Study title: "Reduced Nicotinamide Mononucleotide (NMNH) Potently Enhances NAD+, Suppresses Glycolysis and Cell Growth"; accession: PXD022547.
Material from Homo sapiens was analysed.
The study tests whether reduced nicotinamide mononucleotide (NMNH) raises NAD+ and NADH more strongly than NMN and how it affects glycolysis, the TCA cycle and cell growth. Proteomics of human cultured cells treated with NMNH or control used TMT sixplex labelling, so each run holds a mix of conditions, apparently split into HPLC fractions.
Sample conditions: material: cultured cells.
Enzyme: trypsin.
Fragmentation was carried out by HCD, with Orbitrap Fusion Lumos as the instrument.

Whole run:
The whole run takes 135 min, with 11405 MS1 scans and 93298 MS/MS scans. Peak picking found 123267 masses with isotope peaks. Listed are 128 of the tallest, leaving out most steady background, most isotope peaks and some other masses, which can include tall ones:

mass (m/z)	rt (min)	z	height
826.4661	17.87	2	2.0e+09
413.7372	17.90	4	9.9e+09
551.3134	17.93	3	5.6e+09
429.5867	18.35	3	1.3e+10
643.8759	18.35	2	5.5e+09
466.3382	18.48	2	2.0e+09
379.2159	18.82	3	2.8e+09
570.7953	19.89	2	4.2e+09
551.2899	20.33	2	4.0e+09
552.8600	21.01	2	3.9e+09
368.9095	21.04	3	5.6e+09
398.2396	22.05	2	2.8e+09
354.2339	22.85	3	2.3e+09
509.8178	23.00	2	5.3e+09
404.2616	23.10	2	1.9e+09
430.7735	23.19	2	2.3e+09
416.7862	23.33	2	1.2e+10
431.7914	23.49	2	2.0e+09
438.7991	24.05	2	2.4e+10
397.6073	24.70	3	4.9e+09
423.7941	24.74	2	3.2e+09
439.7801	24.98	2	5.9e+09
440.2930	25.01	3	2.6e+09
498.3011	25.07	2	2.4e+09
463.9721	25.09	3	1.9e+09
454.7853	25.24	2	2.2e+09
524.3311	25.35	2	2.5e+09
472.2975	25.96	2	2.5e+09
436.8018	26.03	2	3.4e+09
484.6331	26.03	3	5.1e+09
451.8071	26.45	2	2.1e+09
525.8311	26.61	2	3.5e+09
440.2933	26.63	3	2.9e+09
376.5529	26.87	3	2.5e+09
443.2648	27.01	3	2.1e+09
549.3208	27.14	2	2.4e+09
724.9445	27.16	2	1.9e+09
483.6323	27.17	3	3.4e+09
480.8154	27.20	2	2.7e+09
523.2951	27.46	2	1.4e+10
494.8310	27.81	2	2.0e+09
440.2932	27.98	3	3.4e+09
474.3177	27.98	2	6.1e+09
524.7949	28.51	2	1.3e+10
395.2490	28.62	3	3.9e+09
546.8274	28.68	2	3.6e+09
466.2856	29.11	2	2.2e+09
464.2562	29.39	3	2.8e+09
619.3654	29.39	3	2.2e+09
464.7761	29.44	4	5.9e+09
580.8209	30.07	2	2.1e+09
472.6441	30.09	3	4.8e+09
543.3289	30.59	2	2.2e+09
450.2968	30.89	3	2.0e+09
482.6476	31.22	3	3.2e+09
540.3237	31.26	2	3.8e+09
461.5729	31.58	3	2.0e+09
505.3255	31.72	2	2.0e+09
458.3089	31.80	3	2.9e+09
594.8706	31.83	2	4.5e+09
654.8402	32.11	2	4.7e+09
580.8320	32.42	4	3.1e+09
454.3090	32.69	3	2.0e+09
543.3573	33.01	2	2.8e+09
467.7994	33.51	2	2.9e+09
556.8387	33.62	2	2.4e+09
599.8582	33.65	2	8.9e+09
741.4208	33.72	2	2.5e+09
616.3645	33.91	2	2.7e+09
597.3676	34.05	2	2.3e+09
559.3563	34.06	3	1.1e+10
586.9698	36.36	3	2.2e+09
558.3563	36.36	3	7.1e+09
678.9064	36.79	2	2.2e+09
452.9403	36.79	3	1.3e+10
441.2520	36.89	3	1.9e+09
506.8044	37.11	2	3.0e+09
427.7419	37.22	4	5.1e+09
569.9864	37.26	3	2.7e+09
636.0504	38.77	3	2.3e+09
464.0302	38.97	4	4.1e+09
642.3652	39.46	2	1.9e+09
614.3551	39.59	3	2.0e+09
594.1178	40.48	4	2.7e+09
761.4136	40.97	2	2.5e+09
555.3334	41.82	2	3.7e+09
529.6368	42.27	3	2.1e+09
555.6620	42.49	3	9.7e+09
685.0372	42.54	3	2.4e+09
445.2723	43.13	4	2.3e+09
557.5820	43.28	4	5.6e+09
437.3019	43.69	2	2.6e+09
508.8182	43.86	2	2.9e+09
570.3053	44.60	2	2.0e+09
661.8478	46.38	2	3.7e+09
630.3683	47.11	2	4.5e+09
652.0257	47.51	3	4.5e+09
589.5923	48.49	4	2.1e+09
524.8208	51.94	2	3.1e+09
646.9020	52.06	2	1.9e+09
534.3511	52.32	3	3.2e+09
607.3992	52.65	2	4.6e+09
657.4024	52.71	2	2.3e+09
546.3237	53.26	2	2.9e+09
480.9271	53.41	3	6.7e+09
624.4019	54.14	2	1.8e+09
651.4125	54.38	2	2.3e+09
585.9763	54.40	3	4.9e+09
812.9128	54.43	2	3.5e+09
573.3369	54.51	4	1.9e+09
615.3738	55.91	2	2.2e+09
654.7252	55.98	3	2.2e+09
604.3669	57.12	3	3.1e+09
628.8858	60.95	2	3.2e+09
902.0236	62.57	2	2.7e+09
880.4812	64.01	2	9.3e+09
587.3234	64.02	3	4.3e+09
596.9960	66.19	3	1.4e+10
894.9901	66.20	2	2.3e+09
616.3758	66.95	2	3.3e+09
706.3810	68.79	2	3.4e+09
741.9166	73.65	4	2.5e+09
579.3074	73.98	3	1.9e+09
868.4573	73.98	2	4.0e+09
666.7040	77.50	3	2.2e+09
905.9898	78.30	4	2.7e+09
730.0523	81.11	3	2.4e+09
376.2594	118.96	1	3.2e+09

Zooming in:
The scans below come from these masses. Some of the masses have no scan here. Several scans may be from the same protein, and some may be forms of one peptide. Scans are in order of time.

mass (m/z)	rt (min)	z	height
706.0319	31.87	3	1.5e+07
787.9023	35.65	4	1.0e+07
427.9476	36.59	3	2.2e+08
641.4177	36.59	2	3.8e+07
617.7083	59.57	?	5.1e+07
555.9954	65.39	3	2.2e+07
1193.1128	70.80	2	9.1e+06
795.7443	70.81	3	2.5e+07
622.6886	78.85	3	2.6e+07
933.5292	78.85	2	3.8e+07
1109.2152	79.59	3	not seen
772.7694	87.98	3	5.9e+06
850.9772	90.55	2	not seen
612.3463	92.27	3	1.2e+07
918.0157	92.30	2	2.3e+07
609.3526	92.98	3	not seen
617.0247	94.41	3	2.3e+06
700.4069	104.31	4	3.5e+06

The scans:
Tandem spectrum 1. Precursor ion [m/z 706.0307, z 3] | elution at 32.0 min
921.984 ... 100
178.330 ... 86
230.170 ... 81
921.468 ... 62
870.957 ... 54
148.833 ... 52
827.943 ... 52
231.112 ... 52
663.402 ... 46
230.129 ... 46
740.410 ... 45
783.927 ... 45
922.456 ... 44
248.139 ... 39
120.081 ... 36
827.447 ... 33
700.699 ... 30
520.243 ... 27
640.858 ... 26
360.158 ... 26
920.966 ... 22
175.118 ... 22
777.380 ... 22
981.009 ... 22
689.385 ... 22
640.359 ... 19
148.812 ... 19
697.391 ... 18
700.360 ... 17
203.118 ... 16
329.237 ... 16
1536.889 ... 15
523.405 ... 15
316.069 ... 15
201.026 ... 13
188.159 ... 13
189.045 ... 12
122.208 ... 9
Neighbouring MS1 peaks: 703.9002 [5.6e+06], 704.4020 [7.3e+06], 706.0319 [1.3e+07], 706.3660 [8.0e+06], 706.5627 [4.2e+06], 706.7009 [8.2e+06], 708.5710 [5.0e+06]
Match: unassigned

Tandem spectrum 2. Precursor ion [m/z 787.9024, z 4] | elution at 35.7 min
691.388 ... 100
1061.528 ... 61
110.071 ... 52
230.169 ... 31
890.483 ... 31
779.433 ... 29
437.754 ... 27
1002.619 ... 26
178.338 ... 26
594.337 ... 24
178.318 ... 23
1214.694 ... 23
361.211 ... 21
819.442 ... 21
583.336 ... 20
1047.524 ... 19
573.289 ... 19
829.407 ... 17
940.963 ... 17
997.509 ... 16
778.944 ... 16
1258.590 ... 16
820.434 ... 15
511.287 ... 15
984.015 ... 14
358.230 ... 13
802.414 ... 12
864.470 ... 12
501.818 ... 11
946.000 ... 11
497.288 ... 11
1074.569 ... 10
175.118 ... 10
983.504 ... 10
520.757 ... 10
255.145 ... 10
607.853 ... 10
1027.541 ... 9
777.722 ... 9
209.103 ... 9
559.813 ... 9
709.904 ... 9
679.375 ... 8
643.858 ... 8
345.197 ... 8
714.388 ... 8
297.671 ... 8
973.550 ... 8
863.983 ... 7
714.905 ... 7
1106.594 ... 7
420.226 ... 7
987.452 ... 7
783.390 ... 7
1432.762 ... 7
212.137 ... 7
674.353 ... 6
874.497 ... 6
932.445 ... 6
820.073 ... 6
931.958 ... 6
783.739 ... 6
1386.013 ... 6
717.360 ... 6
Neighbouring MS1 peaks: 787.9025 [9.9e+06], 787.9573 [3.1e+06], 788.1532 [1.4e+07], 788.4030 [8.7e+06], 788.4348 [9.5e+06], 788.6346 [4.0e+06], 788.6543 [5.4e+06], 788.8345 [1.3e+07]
Match: (tmt)-QGPAMDGTAAEPRPGAGSLQHAQPPPQPR, probability 0.99
Protein: 3-phosphoinositide-dependent protein kinase 1 (PDPK1, O15530) (or a close relative)
Ions assigned: y1+ = 175.118, y4+ = 497.288, y5+ = 594.337, y5++ = 297.671, y6+ = 691.388, y7+ = 819.442, y8+ = 890.483, y9+ = 1027.541, y18++ = 946.000, b1+ = 358.230, b4+ = 583.336, b5+ = 714.388, b6+ = 829.407, b11+ = 1258.590, b18++ = 940.963, b19++ = 997.509, b20++ = 1061.528, b23+++ = 820.073, y2-NH3+ = 255.145, y6-NH3+ = 674.353, y7-NH3+ = 802.414, b18-H2O++ = 931.958, b18-NH3++ = 932.445, parent-H2O++++ = 783.390, int. HA = 209.103, int. QPPP = 420.226, imm(H) = 110.071, cleaved tag = 230.169

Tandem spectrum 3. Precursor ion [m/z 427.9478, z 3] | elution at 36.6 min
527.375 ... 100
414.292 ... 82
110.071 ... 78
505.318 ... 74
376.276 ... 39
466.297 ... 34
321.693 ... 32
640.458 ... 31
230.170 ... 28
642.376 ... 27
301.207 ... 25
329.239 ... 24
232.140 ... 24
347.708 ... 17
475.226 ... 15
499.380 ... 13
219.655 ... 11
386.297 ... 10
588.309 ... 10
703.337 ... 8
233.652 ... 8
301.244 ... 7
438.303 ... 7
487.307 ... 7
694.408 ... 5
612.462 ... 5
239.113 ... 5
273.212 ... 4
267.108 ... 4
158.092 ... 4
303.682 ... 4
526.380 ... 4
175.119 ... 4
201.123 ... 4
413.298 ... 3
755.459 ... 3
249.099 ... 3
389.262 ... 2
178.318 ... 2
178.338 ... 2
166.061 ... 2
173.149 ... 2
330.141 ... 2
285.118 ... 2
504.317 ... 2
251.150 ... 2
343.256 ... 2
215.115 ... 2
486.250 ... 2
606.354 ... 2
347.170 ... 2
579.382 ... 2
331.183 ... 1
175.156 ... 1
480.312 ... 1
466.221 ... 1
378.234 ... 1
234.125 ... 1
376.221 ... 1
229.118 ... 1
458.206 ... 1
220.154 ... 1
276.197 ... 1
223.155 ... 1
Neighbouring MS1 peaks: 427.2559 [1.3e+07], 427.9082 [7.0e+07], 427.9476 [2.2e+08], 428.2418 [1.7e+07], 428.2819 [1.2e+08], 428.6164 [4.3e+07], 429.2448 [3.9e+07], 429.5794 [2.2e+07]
Match: (tmt)-ALLIHEK(tmt), probability 0.99
Protein: General transcription factor IIE subunit 1 (GTF2E1, P29083)
Ions assigned: y1+ = 376.276, y2+ = 505.318, y3+ = 642.376, y3++ = 321.693, y4+ = 755.459, y4++ = 378.234, b1+ = 301.207, b2+ = 414.292, b3+ = 527.375, b4+ = 640.458, b5++ = 389.262, y2-H2O+ = 487.307, a1+ = 273.212, a2+ = 386.297, a3+ = 499.380, a4+ = 612.462, int. IH-CO = 223.155, int. HE-CO = 239.113, int. HE-H2O = 249.099, int. IH = 251.150, int. HE = 267.108, imm(H) = 110.071, cleaved tag = 230.170
Likely interfering peptide: (tmt)-VHIDIGADGR/3 at m/z 427.91, with y1+ = 175.119, y2+ = 232.140, y3+ = 347.170, b2+ = 466.297, y5+ = 475.226, b3+ = 579.382, y6+ = 588.309, b4+ = 694.408, y7+ = 703.337

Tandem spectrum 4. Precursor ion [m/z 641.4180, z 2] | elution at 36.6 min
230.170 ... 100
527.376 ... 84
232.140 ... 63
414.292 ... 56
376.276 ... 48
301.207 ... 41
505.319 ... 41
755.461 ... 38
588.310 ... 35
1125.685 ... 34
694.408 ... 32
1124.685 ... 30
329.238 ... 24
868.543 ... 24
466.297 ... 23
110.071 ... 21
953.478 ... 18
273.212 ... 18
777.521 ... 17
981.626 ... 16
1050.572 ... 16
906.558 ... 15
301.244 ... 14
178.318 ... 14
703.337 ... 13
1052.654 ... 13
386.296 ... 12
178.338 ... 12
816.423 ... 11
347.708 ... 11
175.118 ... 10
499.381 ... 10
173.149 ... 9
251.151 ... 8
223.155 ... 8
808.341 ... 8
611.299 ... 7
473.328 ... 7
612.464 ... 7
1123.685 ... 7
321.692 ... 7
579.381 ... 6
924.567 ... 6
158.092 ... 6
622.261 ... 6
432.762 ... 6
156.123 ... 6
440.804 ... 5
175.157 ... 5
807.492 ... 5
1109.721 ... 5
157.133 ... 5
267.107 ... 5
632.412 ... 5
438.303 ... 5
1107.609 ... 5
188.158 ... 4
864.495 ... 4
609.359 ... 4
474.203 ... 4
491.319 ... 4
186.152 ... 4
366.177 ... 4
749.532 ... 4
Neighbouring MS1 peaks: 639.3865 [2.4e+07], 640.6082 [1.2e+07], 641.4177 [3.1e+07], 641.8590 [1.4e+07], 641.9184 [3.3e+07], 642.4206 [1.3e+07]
Same neutral mass as scan 3, in a different charge state and at about the same time. The peaks in common include scan 3's b1+, b2+, b3+, y1+, y2+ and y4+.
Match: (tmt)-ALLIHEK(tmt), probability 0.85
Protein: General transcription factor IIE subunit 1 (GTF2E1, P29083)
Ions assigned: y1+ = 376.276, y2+ = 505.319, y4+ = 755.461, y5+ = 868.543, y6+ = 981.626, y6++ = 491.319, b1+ = 301.207, b2+ = 414.292, b3+ = 527.376, b5+ = 777.521, b6+ = 906.558, a1+ = 273.212, a2+ = 386.296, a3+ = 499.381, parent-H2O++ = 632.412, int. IH-CO = 223.155, int. IH = 251.151, int. HE = 267.107, imm(H) = 110.071, cleaved tag = 230.170
Likely interfering peptide: (tmt)-VHIDIGADGR/2 at m/z 641.36, with y1+ = 175.118, y2+ = 232.140, b2+ = 466.297, b3+ = 579.381, y6+ = 588.310, b4+ = 694.408, y7+ = 703.337, b5+ = 807.492, y8+ = 816.423, y9+ = 953.478, b8+ = 1050.572

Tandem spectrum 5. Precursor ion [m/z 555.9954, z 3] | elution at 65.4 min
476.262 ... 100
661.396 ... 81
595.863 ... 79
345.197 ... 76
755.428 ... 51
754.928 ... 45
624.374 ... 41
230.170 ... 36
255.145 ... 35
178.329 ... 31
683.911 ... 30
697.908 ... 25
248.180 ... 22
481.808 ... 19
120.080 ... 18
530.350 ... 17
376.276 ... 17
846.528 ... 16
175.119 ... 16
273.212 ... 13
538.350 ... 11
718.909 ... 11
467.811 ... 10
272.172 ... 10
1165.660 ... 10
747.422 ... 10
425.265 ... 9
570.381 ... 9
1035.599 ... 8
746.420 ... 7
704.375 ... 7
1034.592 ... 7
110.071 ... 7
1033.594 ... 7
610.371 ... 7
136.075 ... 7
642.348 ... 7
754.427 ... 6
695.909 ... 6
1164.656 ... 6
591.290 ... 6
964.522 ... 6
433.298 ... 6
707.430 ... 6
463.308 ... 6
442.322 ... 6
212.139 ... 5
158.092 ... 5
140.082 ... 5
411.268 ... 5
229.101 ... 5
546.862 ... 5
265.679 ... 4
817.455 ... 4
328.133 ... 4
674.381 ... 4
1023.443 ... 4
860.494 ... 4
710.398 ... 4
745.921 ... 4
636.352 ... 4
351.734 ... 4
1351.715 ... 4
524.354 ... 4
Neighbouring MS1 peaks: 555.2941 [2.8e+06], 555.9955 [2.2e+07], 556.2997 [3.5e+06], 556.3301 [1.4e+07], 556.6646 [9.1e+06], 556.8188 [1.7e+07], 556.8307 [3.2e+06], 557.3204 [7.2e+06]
Match: (tmt)-N(deam)K(tmt)FLIDGFPR, probability 0.99
Protein: UMP-CMP kinase (CMPK1, P30085)
Ions assigned: y1+ = 175.119, y2+ = 272.172, y4+ = 476.262, y5+ = 591.290, y6+ = 704.375, y7+ = 817.455, y8+ = 964.522, y9++ = 661.396, b1+ = 345.197, b2++ = 351.734, b3++ = 425.265, b4++ = 481.808, b5++ = 538.350, b6++ = 595.863, b7++ = 624.374, b8++ = 697.908, y1-NH3+ = 158.092, y2-NH3+ = 255.145, imm(F) = 120.080, cleaved tag = 230.170

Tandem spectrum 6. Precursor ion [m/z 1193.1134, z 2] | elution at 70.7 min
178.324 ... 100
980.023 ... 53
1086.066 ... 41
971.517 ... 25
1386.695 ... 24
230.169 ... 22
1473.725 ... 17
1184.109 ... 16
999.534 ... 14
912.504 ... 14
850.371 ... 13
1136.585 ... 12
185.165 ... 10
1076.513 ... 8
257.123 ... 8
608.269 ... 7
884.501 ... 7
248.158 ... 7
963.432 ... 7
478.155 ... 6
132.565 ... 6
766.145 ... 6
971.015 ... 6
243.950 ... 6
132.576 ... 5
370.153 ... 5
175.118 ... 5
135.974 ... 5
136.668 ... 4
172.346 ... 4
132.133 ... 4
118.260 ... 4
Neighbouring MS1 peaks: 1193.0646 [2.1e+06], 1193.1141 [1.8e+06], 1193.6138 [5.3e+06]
Match: (ac)-ATPDQK(tmt)SPNVLLQNLC(cam)C(cam)R, probability 0.99
Protein: Gamma-tubulin complex component 3 (TUBGCP3, Q96CW5)
Ions assigned: y1+ = 175.118, y4+ = 608.269, y6+ = 850.371, y7+ = 963.432, y8+ = 1076.513, y11+ = 1386.695, y12+ = 1473.725, y14++ = 980.023, y16++ = 1086.066, y17++ = 1136.585, b6+ = 912.504, b7+ = 999.534, y3-NH3+ = 478.155, y14-H2O++ = 971.015, y14-NH3++ = 971.517, a6+ = 884.501, parent-H2O++ = 1184.109, cleaved tag = 230.169

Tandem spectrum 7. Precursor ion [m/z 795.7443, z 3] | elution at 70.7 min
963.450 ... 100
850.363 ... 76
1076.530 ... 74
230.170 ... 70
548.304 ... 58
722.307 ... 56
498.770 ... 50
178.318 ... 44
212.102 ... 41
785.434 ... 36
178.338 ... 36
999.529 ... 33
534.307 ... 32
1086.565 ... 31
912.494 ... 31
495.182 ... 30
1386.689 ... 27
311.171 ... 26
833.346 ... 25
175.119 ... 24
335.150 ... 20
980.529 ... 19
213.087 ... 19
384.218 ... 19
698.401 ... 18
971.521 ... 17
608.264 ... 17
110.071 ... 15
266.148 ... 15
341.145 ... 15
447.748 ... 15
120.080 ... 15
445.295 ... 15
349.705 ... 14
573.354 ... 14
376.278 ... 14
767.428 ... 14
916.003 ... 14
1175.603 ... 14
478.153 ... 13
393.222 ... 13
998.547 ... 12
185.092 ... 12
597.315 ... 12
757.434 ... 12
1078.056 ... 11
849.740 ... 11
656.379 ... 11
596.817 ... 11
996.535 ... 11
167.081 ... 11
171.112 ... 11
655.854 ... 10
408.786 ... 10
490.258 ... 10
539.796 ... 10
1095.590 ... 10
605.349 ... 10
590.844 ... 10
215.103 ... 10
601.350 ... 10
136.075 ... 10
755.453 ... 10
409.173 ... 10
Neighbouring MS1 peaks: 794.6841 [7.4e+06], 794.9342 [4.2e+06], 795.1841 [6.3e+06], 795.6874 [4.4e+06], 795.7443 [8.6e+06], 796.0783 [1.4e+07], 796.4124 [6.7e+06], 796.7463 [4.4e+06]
The same neutral mass as scan 6, in a different charge state and at about the same time. The peaks in common include that scan's b6+, b7+, y1+, y4+, y6+, y7+, y8+ and y11+.
Match: (ac)-ATPDQK(tmt)SPNVLLQNLC(cam)C(cam)R, probability 0.99
Protein: Gamma-tubulin complex component 3 (TUBGCP3, Q96CW5)
Ions assigned: y1+ = 175.119, y2+ = 335.150, y3+ = 495.182, y4+ = 608.264, y5+ = 722.307, y6+ = 850.363, y7+ = 963.450, y8+ = 1076.530, y9+ = 1175.603, y11+ = 1386.689, y13++ = 916.003, b2+ = 215.103, b6+ = 912.494, b7+ = 999.529, y3-NH3+ = 478.153, y6-NH3+ = 833.346, y14-NH3++ = 971.521, b4-H2O+ = 409.173, b6-H2O++ = 447.748, b8-H2O++ = 539.796, b9-H2O++ = 596.817, int. SP-H2O = 167.081, int. SP = 185.092, int. PN = 212.102, int. PD = 213.087, int. PNV = 311.171, int. PDQ = 341.145, int. K(tmt)S = 445.295, int. QK(tmt)S = 573.354, int. DQK(tmt) = 601.350, int. PDQK(tmt) = 698.401, int. PDQK(tmt)S = 785.434, cleaved tag = 230.170, b9-H2O++ isotope = 597.315

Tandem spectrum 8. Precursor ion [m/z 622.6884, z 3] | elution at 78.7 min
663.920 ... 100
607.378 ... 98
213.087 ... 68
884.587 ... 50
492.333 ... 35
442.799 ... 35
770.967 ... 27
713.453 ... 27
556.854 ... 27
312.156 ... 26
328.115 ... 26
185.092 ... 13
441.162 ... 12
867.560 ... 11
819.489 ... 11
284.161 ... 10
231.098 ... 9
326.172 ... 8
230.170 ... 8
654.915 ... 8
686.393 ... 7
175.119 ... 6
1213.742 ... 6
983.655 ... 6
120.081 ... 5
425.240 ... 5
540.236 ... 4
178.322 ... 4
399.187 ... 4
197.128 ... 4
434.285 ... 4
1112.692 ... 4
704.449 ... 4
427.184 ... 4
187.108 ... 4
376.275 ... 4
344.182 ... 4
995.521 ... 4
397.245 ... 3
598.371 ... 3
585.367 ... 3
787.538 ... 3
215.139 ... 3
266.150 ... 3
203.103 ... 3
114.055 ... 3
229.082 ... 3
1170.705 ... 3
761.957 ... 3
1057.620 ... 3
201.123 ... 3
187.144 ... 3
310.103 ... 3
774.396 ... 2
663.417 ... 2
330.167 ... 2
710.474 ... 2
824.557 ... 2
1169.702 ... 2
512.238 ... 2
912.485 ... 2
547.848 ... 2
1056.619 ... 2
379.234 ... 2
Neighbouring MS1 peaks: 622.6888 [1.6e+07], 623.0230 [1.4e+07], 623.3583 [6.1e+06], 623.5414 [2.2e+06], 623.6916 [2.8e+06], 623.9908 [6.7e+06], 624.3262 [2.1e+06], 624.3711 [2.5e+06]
Match: (ac)-ADPDVLTEVPAALK(tmt)R, probability 0.99
Protein: General transcription factor IIE subunit 1 (GTF2E1, P29083)
Ions assigned: y1+ = 175.119, y5+ = 787.538, y6+ = 884.587, y6++ = 442.799, y7+ = 983.655, y7++ = 492.333, y8+ = 1112.692, y8++ = 556.854, y9+ = 1213.742, y9++ = 607.378, y10++ = 663.920, y11++ = 713.453, y12++ = 770.967, y13++ = 819.489, b1+ = 114.055, b2+ = 229.082, b4+ = 441.162, y6-NH3+ = 867.560, y6-NH3++ = 434.285, y8-H2O++ = 547.848, y9-H2O++ = 598.371, y10-H2O++ = 654.915, y11-H2O++ = 704.449, y12-H2O++ = 761.957, int. DP-CO = 185.092, int. LT-CO = 187.144, int. VP = 197.128, int. TE-CO = 203.103, int. DP = 213.087, int. LT = 215.139, int. TE = 231.098, int. PDV = 312.156, int. EVP = 326.172, int. DPD = 328.115, int. TEV = 330.167, int. LTE = 344.182, int. PDVL = 425.240, int. DPDV = 427.184, int. PAALK(tmt) = 710.474, cleaved tag = 230.170

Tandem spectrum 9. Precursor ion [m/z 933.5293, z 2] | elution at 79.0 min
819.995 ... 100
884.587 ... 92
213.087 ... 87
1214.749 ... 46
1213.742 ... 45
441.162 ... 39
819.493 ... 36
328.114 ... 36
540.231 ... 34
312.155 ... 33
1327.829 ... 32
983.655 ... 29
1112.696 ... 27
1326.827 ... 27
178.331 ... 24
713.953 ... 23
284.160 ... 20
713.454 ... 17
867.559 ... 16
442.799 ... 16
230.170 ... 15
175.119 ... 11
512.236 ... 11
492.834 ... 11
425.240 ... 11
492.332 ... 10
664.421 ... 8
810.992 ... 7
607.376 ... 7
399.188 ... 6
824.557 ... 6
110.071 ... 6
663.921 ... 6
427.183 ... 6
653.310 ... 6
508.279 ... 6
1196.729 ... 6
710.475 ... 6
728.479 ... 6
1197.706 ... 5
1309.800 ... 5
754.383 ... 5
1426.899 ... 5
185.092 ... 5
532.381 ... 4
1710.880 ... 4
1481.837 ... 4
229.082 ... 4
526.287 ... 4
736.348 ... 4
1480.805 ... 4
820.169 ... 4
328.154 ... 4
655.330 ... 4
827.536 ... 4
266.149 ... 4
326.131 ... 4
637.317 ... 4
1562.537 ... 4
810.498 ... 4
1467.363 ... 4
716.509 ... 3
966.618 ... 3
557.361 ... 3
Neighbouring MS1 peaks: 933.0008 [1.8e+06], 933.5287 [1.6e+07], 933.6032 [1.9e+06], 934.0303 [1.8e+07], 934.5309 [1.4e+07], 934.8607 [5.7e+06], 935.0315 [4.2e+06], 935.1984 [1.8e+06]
Same neutral mass as scan 8, at another charge and at about the same time. Recurring here: that scan's y7+, y7++, y8+, y9+, y9++, y10++, y11++ and y13++.
Match: (ac)-ADPDVLTEVPAALK(tmt)R, probability 0.99
Protein: General transcription factor IIE subunit 1 (GTF2E1, P29083)
Ions assigned: y1+ = 175.119, y2+ = 532.381, y6+ = 884.587, y7+ = 983.655, y7++ = 492.332, y8+ = 1112.696, y9+ = 1213.742, y9++ = 607.376, y10+ = 1326.827, y10++ = 663.921, y11++ = 713.454, y13++ = 819.493, b2+ = 229.082, b3+ = 326.131, b4+ = 441.162, b5+ = 540.231, b6+ = 653.310, y6-NH3+ = 867.559, y7-NH3+ = 966.618, y9-NH3+ = 1196.729, y10-NH3+ = 1309.800, b7-H2O+ = 736.348, a5+ = 512.236, int. DP-CO = 185.092, int. DP = 213.087, int. PDV = 312.155, int. DPD = 328.114, int. PDVL = 425.240, int. DPDV = 427.183, int. PDVLT = 526.287, int. PDVLTE = 655.330, int. PAALK(tmt) = 710.475, cleaved tag = 230.170, y7++ isotope = 492.834, y10++ isotope = 664.421, y11++ isotope = 713.953, y9+ isotope = 1214.749, y10+ isotope = 1327.829

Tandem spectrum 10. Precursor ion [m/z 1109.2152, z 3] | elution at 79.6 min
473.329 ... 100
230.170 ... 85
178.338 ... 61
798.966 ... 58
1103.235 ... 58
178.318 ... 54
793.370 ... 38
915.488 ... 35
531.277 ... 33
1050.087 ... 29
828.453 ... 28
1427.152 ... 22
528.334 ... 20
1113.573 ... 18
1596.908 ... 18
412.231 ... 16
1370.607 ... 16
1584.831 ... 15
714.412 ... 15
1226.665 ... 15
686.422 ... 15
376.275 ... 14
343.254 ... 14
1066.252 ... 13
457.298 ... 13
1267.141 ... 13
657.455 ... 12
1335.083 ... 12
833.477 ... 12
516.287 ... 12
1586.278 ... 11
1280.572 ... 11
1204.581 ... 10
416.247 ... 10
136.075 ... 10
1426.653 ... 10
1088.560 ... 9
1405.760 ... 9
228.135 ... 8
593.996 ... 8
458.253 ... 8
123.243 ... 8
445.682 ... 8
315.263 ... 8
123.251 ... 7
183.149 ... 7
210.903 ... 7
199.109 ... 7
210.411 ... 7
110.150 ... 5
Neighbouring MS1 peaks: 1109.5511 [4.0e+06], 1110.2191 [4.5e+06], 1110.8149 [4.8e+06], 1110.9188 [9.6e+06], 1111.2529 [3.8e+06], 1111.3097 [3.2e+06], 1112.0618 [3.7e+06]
Match: (tmt)-WDFDTQEEYSEYMNNK(tmt)EALPK(tmt) picked at isotope +1, probability 0.85
Protein: Protein Red (IK, Q13123)
Ions assigned: y1+ = 376.275, y2+ = 473.329, y4+ = 657.455, y8++ = 686.422, y10++ = 833.477, b1+ = 416.247, b2+ = 531.277, b4+ = 793.370, b8+ = 1280.572, b19++ = 1426.653, imm(Y) = 136.075, cleaved tag = 230.170, b19++ isotope = 1427.152

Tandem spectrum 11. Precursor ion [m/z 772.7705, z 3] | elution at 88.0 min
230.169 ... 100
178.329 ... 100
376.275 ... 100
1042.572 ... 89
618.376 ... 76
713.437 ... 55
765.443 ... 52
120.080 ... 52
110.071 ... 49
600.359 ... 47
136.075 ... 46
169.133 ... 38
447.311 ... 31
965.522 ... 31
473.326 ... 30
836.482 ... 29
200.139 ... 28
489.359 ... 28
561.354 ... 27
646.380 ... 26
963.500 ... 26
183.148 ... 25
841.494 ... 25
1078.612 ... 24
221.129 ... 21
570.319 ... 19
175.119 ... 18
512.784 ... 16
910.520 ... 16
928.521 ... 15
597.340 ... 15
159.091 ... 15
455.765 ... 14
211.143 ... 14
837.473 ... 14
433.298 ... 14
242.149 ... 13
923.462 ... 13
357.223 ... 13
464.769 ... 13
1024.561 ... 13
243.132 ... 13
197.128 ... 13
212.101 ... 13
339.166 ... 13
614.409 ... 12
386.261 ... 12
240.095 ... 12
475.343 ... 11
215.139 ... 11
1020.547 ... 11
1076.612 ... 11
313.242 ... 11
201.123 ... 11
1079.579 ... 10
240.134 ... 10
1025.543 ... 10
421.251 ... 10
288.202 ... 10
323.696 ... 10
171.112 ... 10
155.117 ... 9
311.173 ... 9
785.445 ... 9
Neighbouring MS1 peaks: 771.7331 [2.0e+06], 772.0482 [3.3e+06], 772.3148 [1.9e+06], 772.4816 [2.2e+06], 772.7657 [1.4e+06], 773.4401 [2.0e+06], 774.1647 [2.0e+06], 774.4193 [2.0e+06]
Match: (tmt)-EQLLQSNPVLEAFGNAK(tmt), probability 0.99
Protein: Unconventional myosin-Ib (MYO1B, O43795) (or a close relative)
Ions assigned: y1+ = 376.275, y2+ = 447.311, y3+ = 561.354, y4+ = 618.376, y5+ = 765.443, y6+ = 836.482, y7+ = 965.522, y8+ = 1078.612, b3+ = 600.359, b4+ = 713.437, b5+ = 841.494, b6+ = 928.521, b7+ = 1042.572, b6-H2O+ = 910.520, b7-H2O+ = 1024.561, b7-NH3+ = 1025.543, int. PV-CO = 169.133, int. PV = 197.128, int. NP = 212.101, int. LE-CO = 215.139, int. QL = 242.149, int. LE = 243.132, int. NPV = 311.173, imm(F) = 120.080, cleaved tag = 230.169

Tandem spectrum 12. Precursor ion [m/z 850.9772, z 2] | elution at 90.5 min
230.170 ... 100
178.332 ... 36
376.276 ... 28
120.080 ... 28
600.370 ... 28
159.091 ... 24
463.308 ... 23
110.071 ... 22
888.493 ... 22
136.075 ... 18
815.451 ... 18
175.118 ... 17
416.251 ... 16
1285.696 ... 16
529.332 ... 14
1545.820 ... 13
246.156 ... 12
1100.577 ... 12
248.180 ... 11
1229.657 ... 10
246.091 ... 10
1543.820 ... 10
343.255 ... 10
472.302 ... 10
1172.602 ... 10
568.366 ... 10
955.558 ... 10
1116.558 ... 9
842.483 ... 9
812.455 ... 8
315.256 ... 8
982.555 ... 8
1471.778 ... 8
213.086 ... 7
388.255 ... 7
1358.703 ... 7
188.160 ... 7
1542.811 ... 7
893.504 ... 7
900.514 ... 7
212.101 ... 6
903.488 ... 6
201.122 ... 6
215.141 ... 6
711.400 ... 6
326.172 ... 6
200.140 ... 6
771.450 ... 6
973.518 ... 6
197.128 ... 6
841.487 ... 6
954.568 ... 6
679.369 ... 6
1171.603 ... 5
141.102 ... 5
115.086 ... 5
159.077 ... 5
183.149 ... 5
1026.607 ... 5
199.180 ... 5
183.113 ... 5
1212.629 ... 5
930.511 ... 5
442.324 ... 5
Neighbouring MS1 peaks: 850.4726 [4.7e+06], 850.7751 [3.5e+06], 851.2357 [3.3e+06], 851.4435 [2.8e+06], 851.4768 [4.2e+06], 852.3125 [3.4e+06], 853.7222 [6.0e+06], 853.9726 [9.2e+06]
Match: (tmt)-LELGEALALGSGWR, probability 0.99
Protein: U8 snoRNA-decapping enzyme (NUDT16, Q96DE0)
Ions assigned: y1+ = 175.118, y9+ = 930.511, y11+ = 1116.558, y12+ = 1229.657, y13+ = 1358.703, b1+ = 343.255, b2+ = 472.302, b5+ = 771.450, b6+ = 842.483, b7+ = 955.558, b8+ = 1026.607, y12-NH3+ = 1212.629, a1+ = 315.256, imm(W) = 159.091, cleaved tag = 230.170

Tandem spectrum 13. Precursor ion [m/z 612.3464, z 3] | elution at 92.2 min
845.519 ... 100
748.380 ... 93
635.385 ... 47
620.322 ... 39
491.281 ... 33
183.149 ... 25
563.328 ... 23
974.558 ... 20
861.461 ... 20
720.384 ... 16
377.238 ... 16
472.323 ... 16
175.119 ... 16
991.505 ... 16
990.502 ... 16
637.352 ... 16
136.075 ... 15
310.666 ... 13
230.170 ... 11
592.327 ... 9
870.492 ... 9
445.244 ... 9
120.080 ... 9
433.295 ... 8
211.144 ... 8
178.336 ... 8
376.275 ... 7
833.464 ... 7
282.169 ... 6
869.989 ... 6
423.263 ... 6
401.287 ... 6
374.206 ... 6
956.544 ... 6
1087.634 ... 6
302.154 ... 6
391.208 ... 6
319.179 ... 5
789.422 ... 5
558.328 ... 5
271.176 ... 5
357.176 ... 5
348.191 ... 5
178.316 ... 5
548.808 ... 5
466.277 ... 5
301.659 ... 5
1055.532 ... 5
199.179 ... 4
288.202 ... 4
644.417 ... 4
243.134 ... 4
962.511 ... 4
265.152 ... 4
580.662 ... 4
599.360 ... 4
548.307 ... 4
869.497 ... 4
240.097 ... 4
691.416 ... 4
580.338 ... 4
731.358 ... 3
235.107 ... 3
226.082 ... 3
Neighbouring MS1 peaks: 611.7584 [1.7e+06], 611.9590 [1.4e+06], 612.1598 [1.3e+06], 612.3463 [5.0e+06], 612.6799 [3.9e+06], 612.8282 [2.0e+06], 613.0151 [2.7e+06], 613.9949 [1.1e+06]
Match: (tmt)-FNEQIEPIYALLR, probability 0.99
Protein: General transcription factor IIE subunit 1 (GTF2E1, P29083)
Ions assigned: y1+ = 175.119, y2+ = 288.202, y3+ = 401.287, y4+ = 472.323, y5+ = 635.385, y7+ = 845.519, y7++ = 423.263, y8+ = 974.558, y9+ = 1087.634, b1+ = 377.238, b2+ = 491.281, b3+ = 620.322, b4+ = 748.380, b5+ = 861.461, b6+ = 990.502, y2-NH3+ = 271.176, y8-H2O+ = 956.544, b4-NH3+ = 731.358, a3+ = 592.327, a4+ = 720.384, a5+ = 833.464, a6+ = 962.511, int. PI-CO = 183.149, int. PI = 211.144, int. YA = 235.107, int. IE = 243.134, int. IYA = 348.191, int. PIY = 374.206, int. PIYA = 445.244, int. PIYAL = 558.328, imm(F) = 120.080, imm(Y) = 136.075, cleaved tag = 230.170, b6+ isotope = 991.505

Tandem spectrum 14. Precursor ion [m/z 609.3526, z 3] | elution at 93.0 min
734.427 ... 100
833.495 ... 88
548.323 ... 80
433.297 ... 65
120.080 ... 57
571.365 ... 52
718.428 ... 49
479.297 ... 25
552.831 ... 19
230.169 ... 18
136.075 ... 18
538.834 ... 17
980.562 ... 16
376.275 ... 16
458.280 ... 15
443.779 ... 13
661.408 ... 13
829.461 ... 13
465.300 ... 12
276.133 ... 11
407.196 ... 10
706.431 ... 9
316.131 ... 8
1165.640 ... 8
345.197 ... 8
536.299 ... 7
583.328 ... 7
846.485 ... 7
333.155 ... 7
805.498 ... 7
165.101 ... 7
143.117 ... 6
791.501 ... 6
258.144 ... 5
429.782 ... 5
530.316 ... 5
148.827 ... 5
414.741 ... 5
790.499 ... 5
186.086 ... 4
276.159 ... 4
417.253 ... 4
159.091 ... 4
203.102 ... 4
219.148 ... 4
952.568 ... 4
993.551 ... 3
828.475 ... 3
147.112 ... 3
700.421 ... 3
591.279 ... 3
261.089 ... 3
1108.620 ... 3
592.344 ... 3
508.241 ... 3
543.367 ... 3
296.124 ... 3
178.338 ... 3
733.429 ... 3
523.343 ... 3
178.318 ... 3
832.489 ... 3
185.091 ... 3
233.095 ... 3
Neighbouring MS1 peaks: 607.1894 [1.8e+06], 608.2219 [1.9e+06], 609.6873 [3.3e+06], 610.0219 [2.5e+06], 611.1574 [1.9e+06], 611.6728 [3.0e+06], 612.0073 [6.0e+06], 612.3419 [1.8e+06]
Match: (tmt)-DILYVFQGIDGK(tmt), probability 0.99
Protein: Gamma-tubulin complex component 3 (TUBGCP3, Q96CW5)
Ions assigned: y1+ = 376.275, y2+ = 433.297, y3+ = 548.323, y4+ = 661.408, y5+ = 718.428, y6+ = 846.485, y7+ = 993.551, b1+ = 345.197, b2+ = 458.280, b3+ = 571.365, b4+ = 734.427, b5+ = 833.495, b6+ = 980.562, b7+ = 1108.620, b8+ = 1165.640, y3-H2O+ = 530.316, y5-H2O+ = 700.421, y6-H2O+ = 828.475, y6-NH3+ = 829.461, y6-H2O++ = 414.741, a3+ = 543.367, a4+ = 706.431, a5+ = 805.498, a6+ = 952.568, int. QG = 186.086, int. FQ = 276.133, int. FQG = 333.155, imm(F) = 120.080, imm(Y) = 136.075, cleaved tag = 230.169

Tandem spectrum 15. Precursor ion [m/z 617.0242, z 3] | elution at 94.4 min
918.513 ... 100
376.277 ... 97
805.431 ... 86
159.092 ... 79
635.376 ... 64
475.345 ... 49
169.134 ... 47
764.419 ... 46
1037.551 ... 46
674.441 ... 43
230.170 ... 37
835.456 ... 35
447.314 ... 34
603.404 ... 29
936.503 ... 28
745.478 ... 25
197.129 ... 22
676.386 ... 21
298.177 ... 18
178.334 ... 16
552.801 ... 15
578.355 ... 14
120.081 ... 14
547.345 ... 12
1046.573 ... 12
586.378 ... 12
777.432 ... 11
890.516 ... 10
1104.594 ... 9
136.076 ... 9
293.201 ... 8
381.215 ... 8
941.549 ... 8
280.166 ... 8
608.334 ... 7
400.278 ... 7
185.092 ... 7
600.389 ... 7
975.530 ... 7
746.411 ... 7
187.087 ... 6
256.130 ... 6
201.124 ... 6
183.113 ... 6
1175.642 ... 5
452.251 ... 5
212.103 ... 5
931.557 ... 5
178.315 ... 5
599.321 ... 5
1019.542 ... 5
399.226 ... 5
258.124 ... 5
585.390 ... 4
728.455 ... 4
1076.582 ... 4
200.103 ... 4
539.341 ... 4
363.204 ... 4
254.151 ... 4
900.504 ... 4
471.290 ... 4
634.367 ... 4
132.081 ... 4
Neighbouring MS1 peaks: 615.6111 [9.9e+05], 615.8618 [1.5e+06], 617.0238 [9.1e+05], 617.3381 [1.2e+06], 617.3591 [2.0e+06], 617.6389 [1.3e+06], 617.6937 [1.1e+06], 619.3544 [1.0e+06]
Match: (tmt)-GLFEELWAAQVK(tmt), probability 0.99
Protein: Threonine--tRNA ligase, mitochondrial (TARS2, Q9BW92)
Ions assigned: y1+ = 376.277, y2+ = 475.345, y3+ = 603.404, y4+ = 674.441, y5+ = 745.478, y6+ = 931.557, b2+ = 400.278, b3+ = 547.345, b4+ = 676.386, b5+ = 805.431, b6+ = 918.513, b7+ = 1104.594, b8+ = 1175.642, y3-H2O+ = 585.390, y3-NH3+ = 586.378, y5-NH3+ = 728.455, b6-H2O+ = 900.504, a5+ = 777.432, a6+ = 890.516, int. AQ = 200.103, int. WA = 258.124, imm(F) = 120.081, imm(W) = 159.092, cleaved tag = 230.170

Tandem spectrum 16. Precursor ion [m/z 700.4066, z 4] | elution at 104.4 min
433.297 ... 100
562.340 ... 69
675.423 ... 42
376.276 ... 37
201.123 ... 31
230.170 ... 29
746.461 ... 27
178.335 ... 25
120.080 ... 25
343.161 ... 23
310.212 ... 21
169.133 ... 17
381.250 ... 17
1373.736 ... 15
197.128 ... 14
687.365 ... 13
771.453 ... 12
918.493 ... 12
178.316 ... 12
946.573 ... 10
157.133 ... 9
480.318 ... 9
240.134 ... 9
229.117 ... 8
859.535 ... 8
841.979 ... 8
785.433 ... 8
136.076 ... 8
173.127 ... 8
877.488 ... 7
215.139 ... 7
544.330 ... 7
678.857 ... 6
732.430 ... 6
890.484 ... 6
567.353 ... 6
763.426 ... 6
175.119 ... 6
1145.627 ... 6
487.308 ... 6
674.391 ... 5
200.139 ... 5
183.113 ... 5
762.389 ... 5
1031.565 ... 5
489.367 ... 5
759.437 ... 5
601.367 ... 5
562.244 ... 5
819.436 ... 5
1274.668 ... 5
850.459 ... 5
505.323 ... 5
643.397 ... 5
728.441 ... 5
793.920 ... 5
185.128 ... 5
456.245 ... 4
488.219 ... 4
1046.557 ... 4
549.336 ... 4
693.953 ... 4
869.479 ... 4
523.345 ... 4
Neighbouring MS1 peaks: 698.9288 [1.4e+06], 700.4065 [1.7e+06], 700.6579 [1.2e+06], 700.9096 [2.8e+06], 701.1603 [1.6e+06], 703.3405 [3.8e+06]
Match: unknown

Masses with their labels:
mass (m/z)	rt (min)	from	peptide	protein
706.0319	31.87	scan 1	unknown	-
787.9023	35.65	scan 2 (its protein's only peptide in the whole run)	(tmt)-QGPAMDGTAAEPRPGAGSLQHAQPPPQPR	PDPK1 (or a close relative) (rests on one peptide)
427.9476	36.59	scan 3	(tmt)-ALLIHEK(tmt)	GTF2E1
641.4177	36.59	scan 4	(tmt)-ALLIHEK(tmt)	GTF2E1
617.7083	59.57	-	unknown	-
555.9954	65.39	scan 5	(tmt)-N(deam)K(tmt)FLIDGFPR	CMPK1
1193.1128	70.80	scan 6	(ac)-ATPDQK(tmt)SPNVLLQNLC(cam)C(cam)R	TUBGCP3
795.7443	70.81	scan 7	(ac)-ATPDQK(tmt)SPNVLLQNLC(cam)C(cam)R	TUBGCP3
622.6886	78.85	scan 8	(ac)-ADPDVLTEVPAALK(tmt)R	GTF2E1
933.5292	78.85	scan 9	(ac)-ADPDVLTEVPAALK(tmt)R	GTF2E1
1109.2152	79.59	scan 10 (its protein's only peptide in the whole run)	(tmt)-WDFDTQEEYSEYMNNK(tmt)EALPK(tmt) picked at isotope +1	IK (rests on one peptide)
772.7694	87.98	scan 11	(tmt)-EQLLQSNPVLEAFGNAK(tmt)	MYO1B (or a close relative)
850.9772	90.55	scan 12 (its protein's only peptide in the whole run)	(tmt)-LELGEALALGSGWR	NUDT16 (rests on one peptide)
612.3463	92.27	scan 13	(tmt)-FNEQIEPIYALLR	GTF2E1
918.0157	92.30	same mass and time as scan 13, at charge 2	(tmt)-FNEQIEPIYALLR	GTF2E1
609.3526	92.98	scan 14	(tmt)-DILYVFQGIDGK(tmt)	TUBGCP3
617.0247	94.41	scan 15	(tmt)-GLFEELWAAQVK(tmt)	TARS2
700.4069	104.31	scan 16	unknown	-

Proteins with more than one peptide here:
- Scans 3, 4, 8, 9 and 13: 3 peptides of General transcription factor IIE subunit 1 (GTF2E1, P29083). These scans cover residues 2-16, 180-192 and 324-330 of its 439 residues.
- Scans 6, 7 and 14: 2 peptides of Gamma-tubulin complex component 3 (TUBGCP3, Q96CW5). These scans cover residues 2-19 and 253-264 of its 907 residues.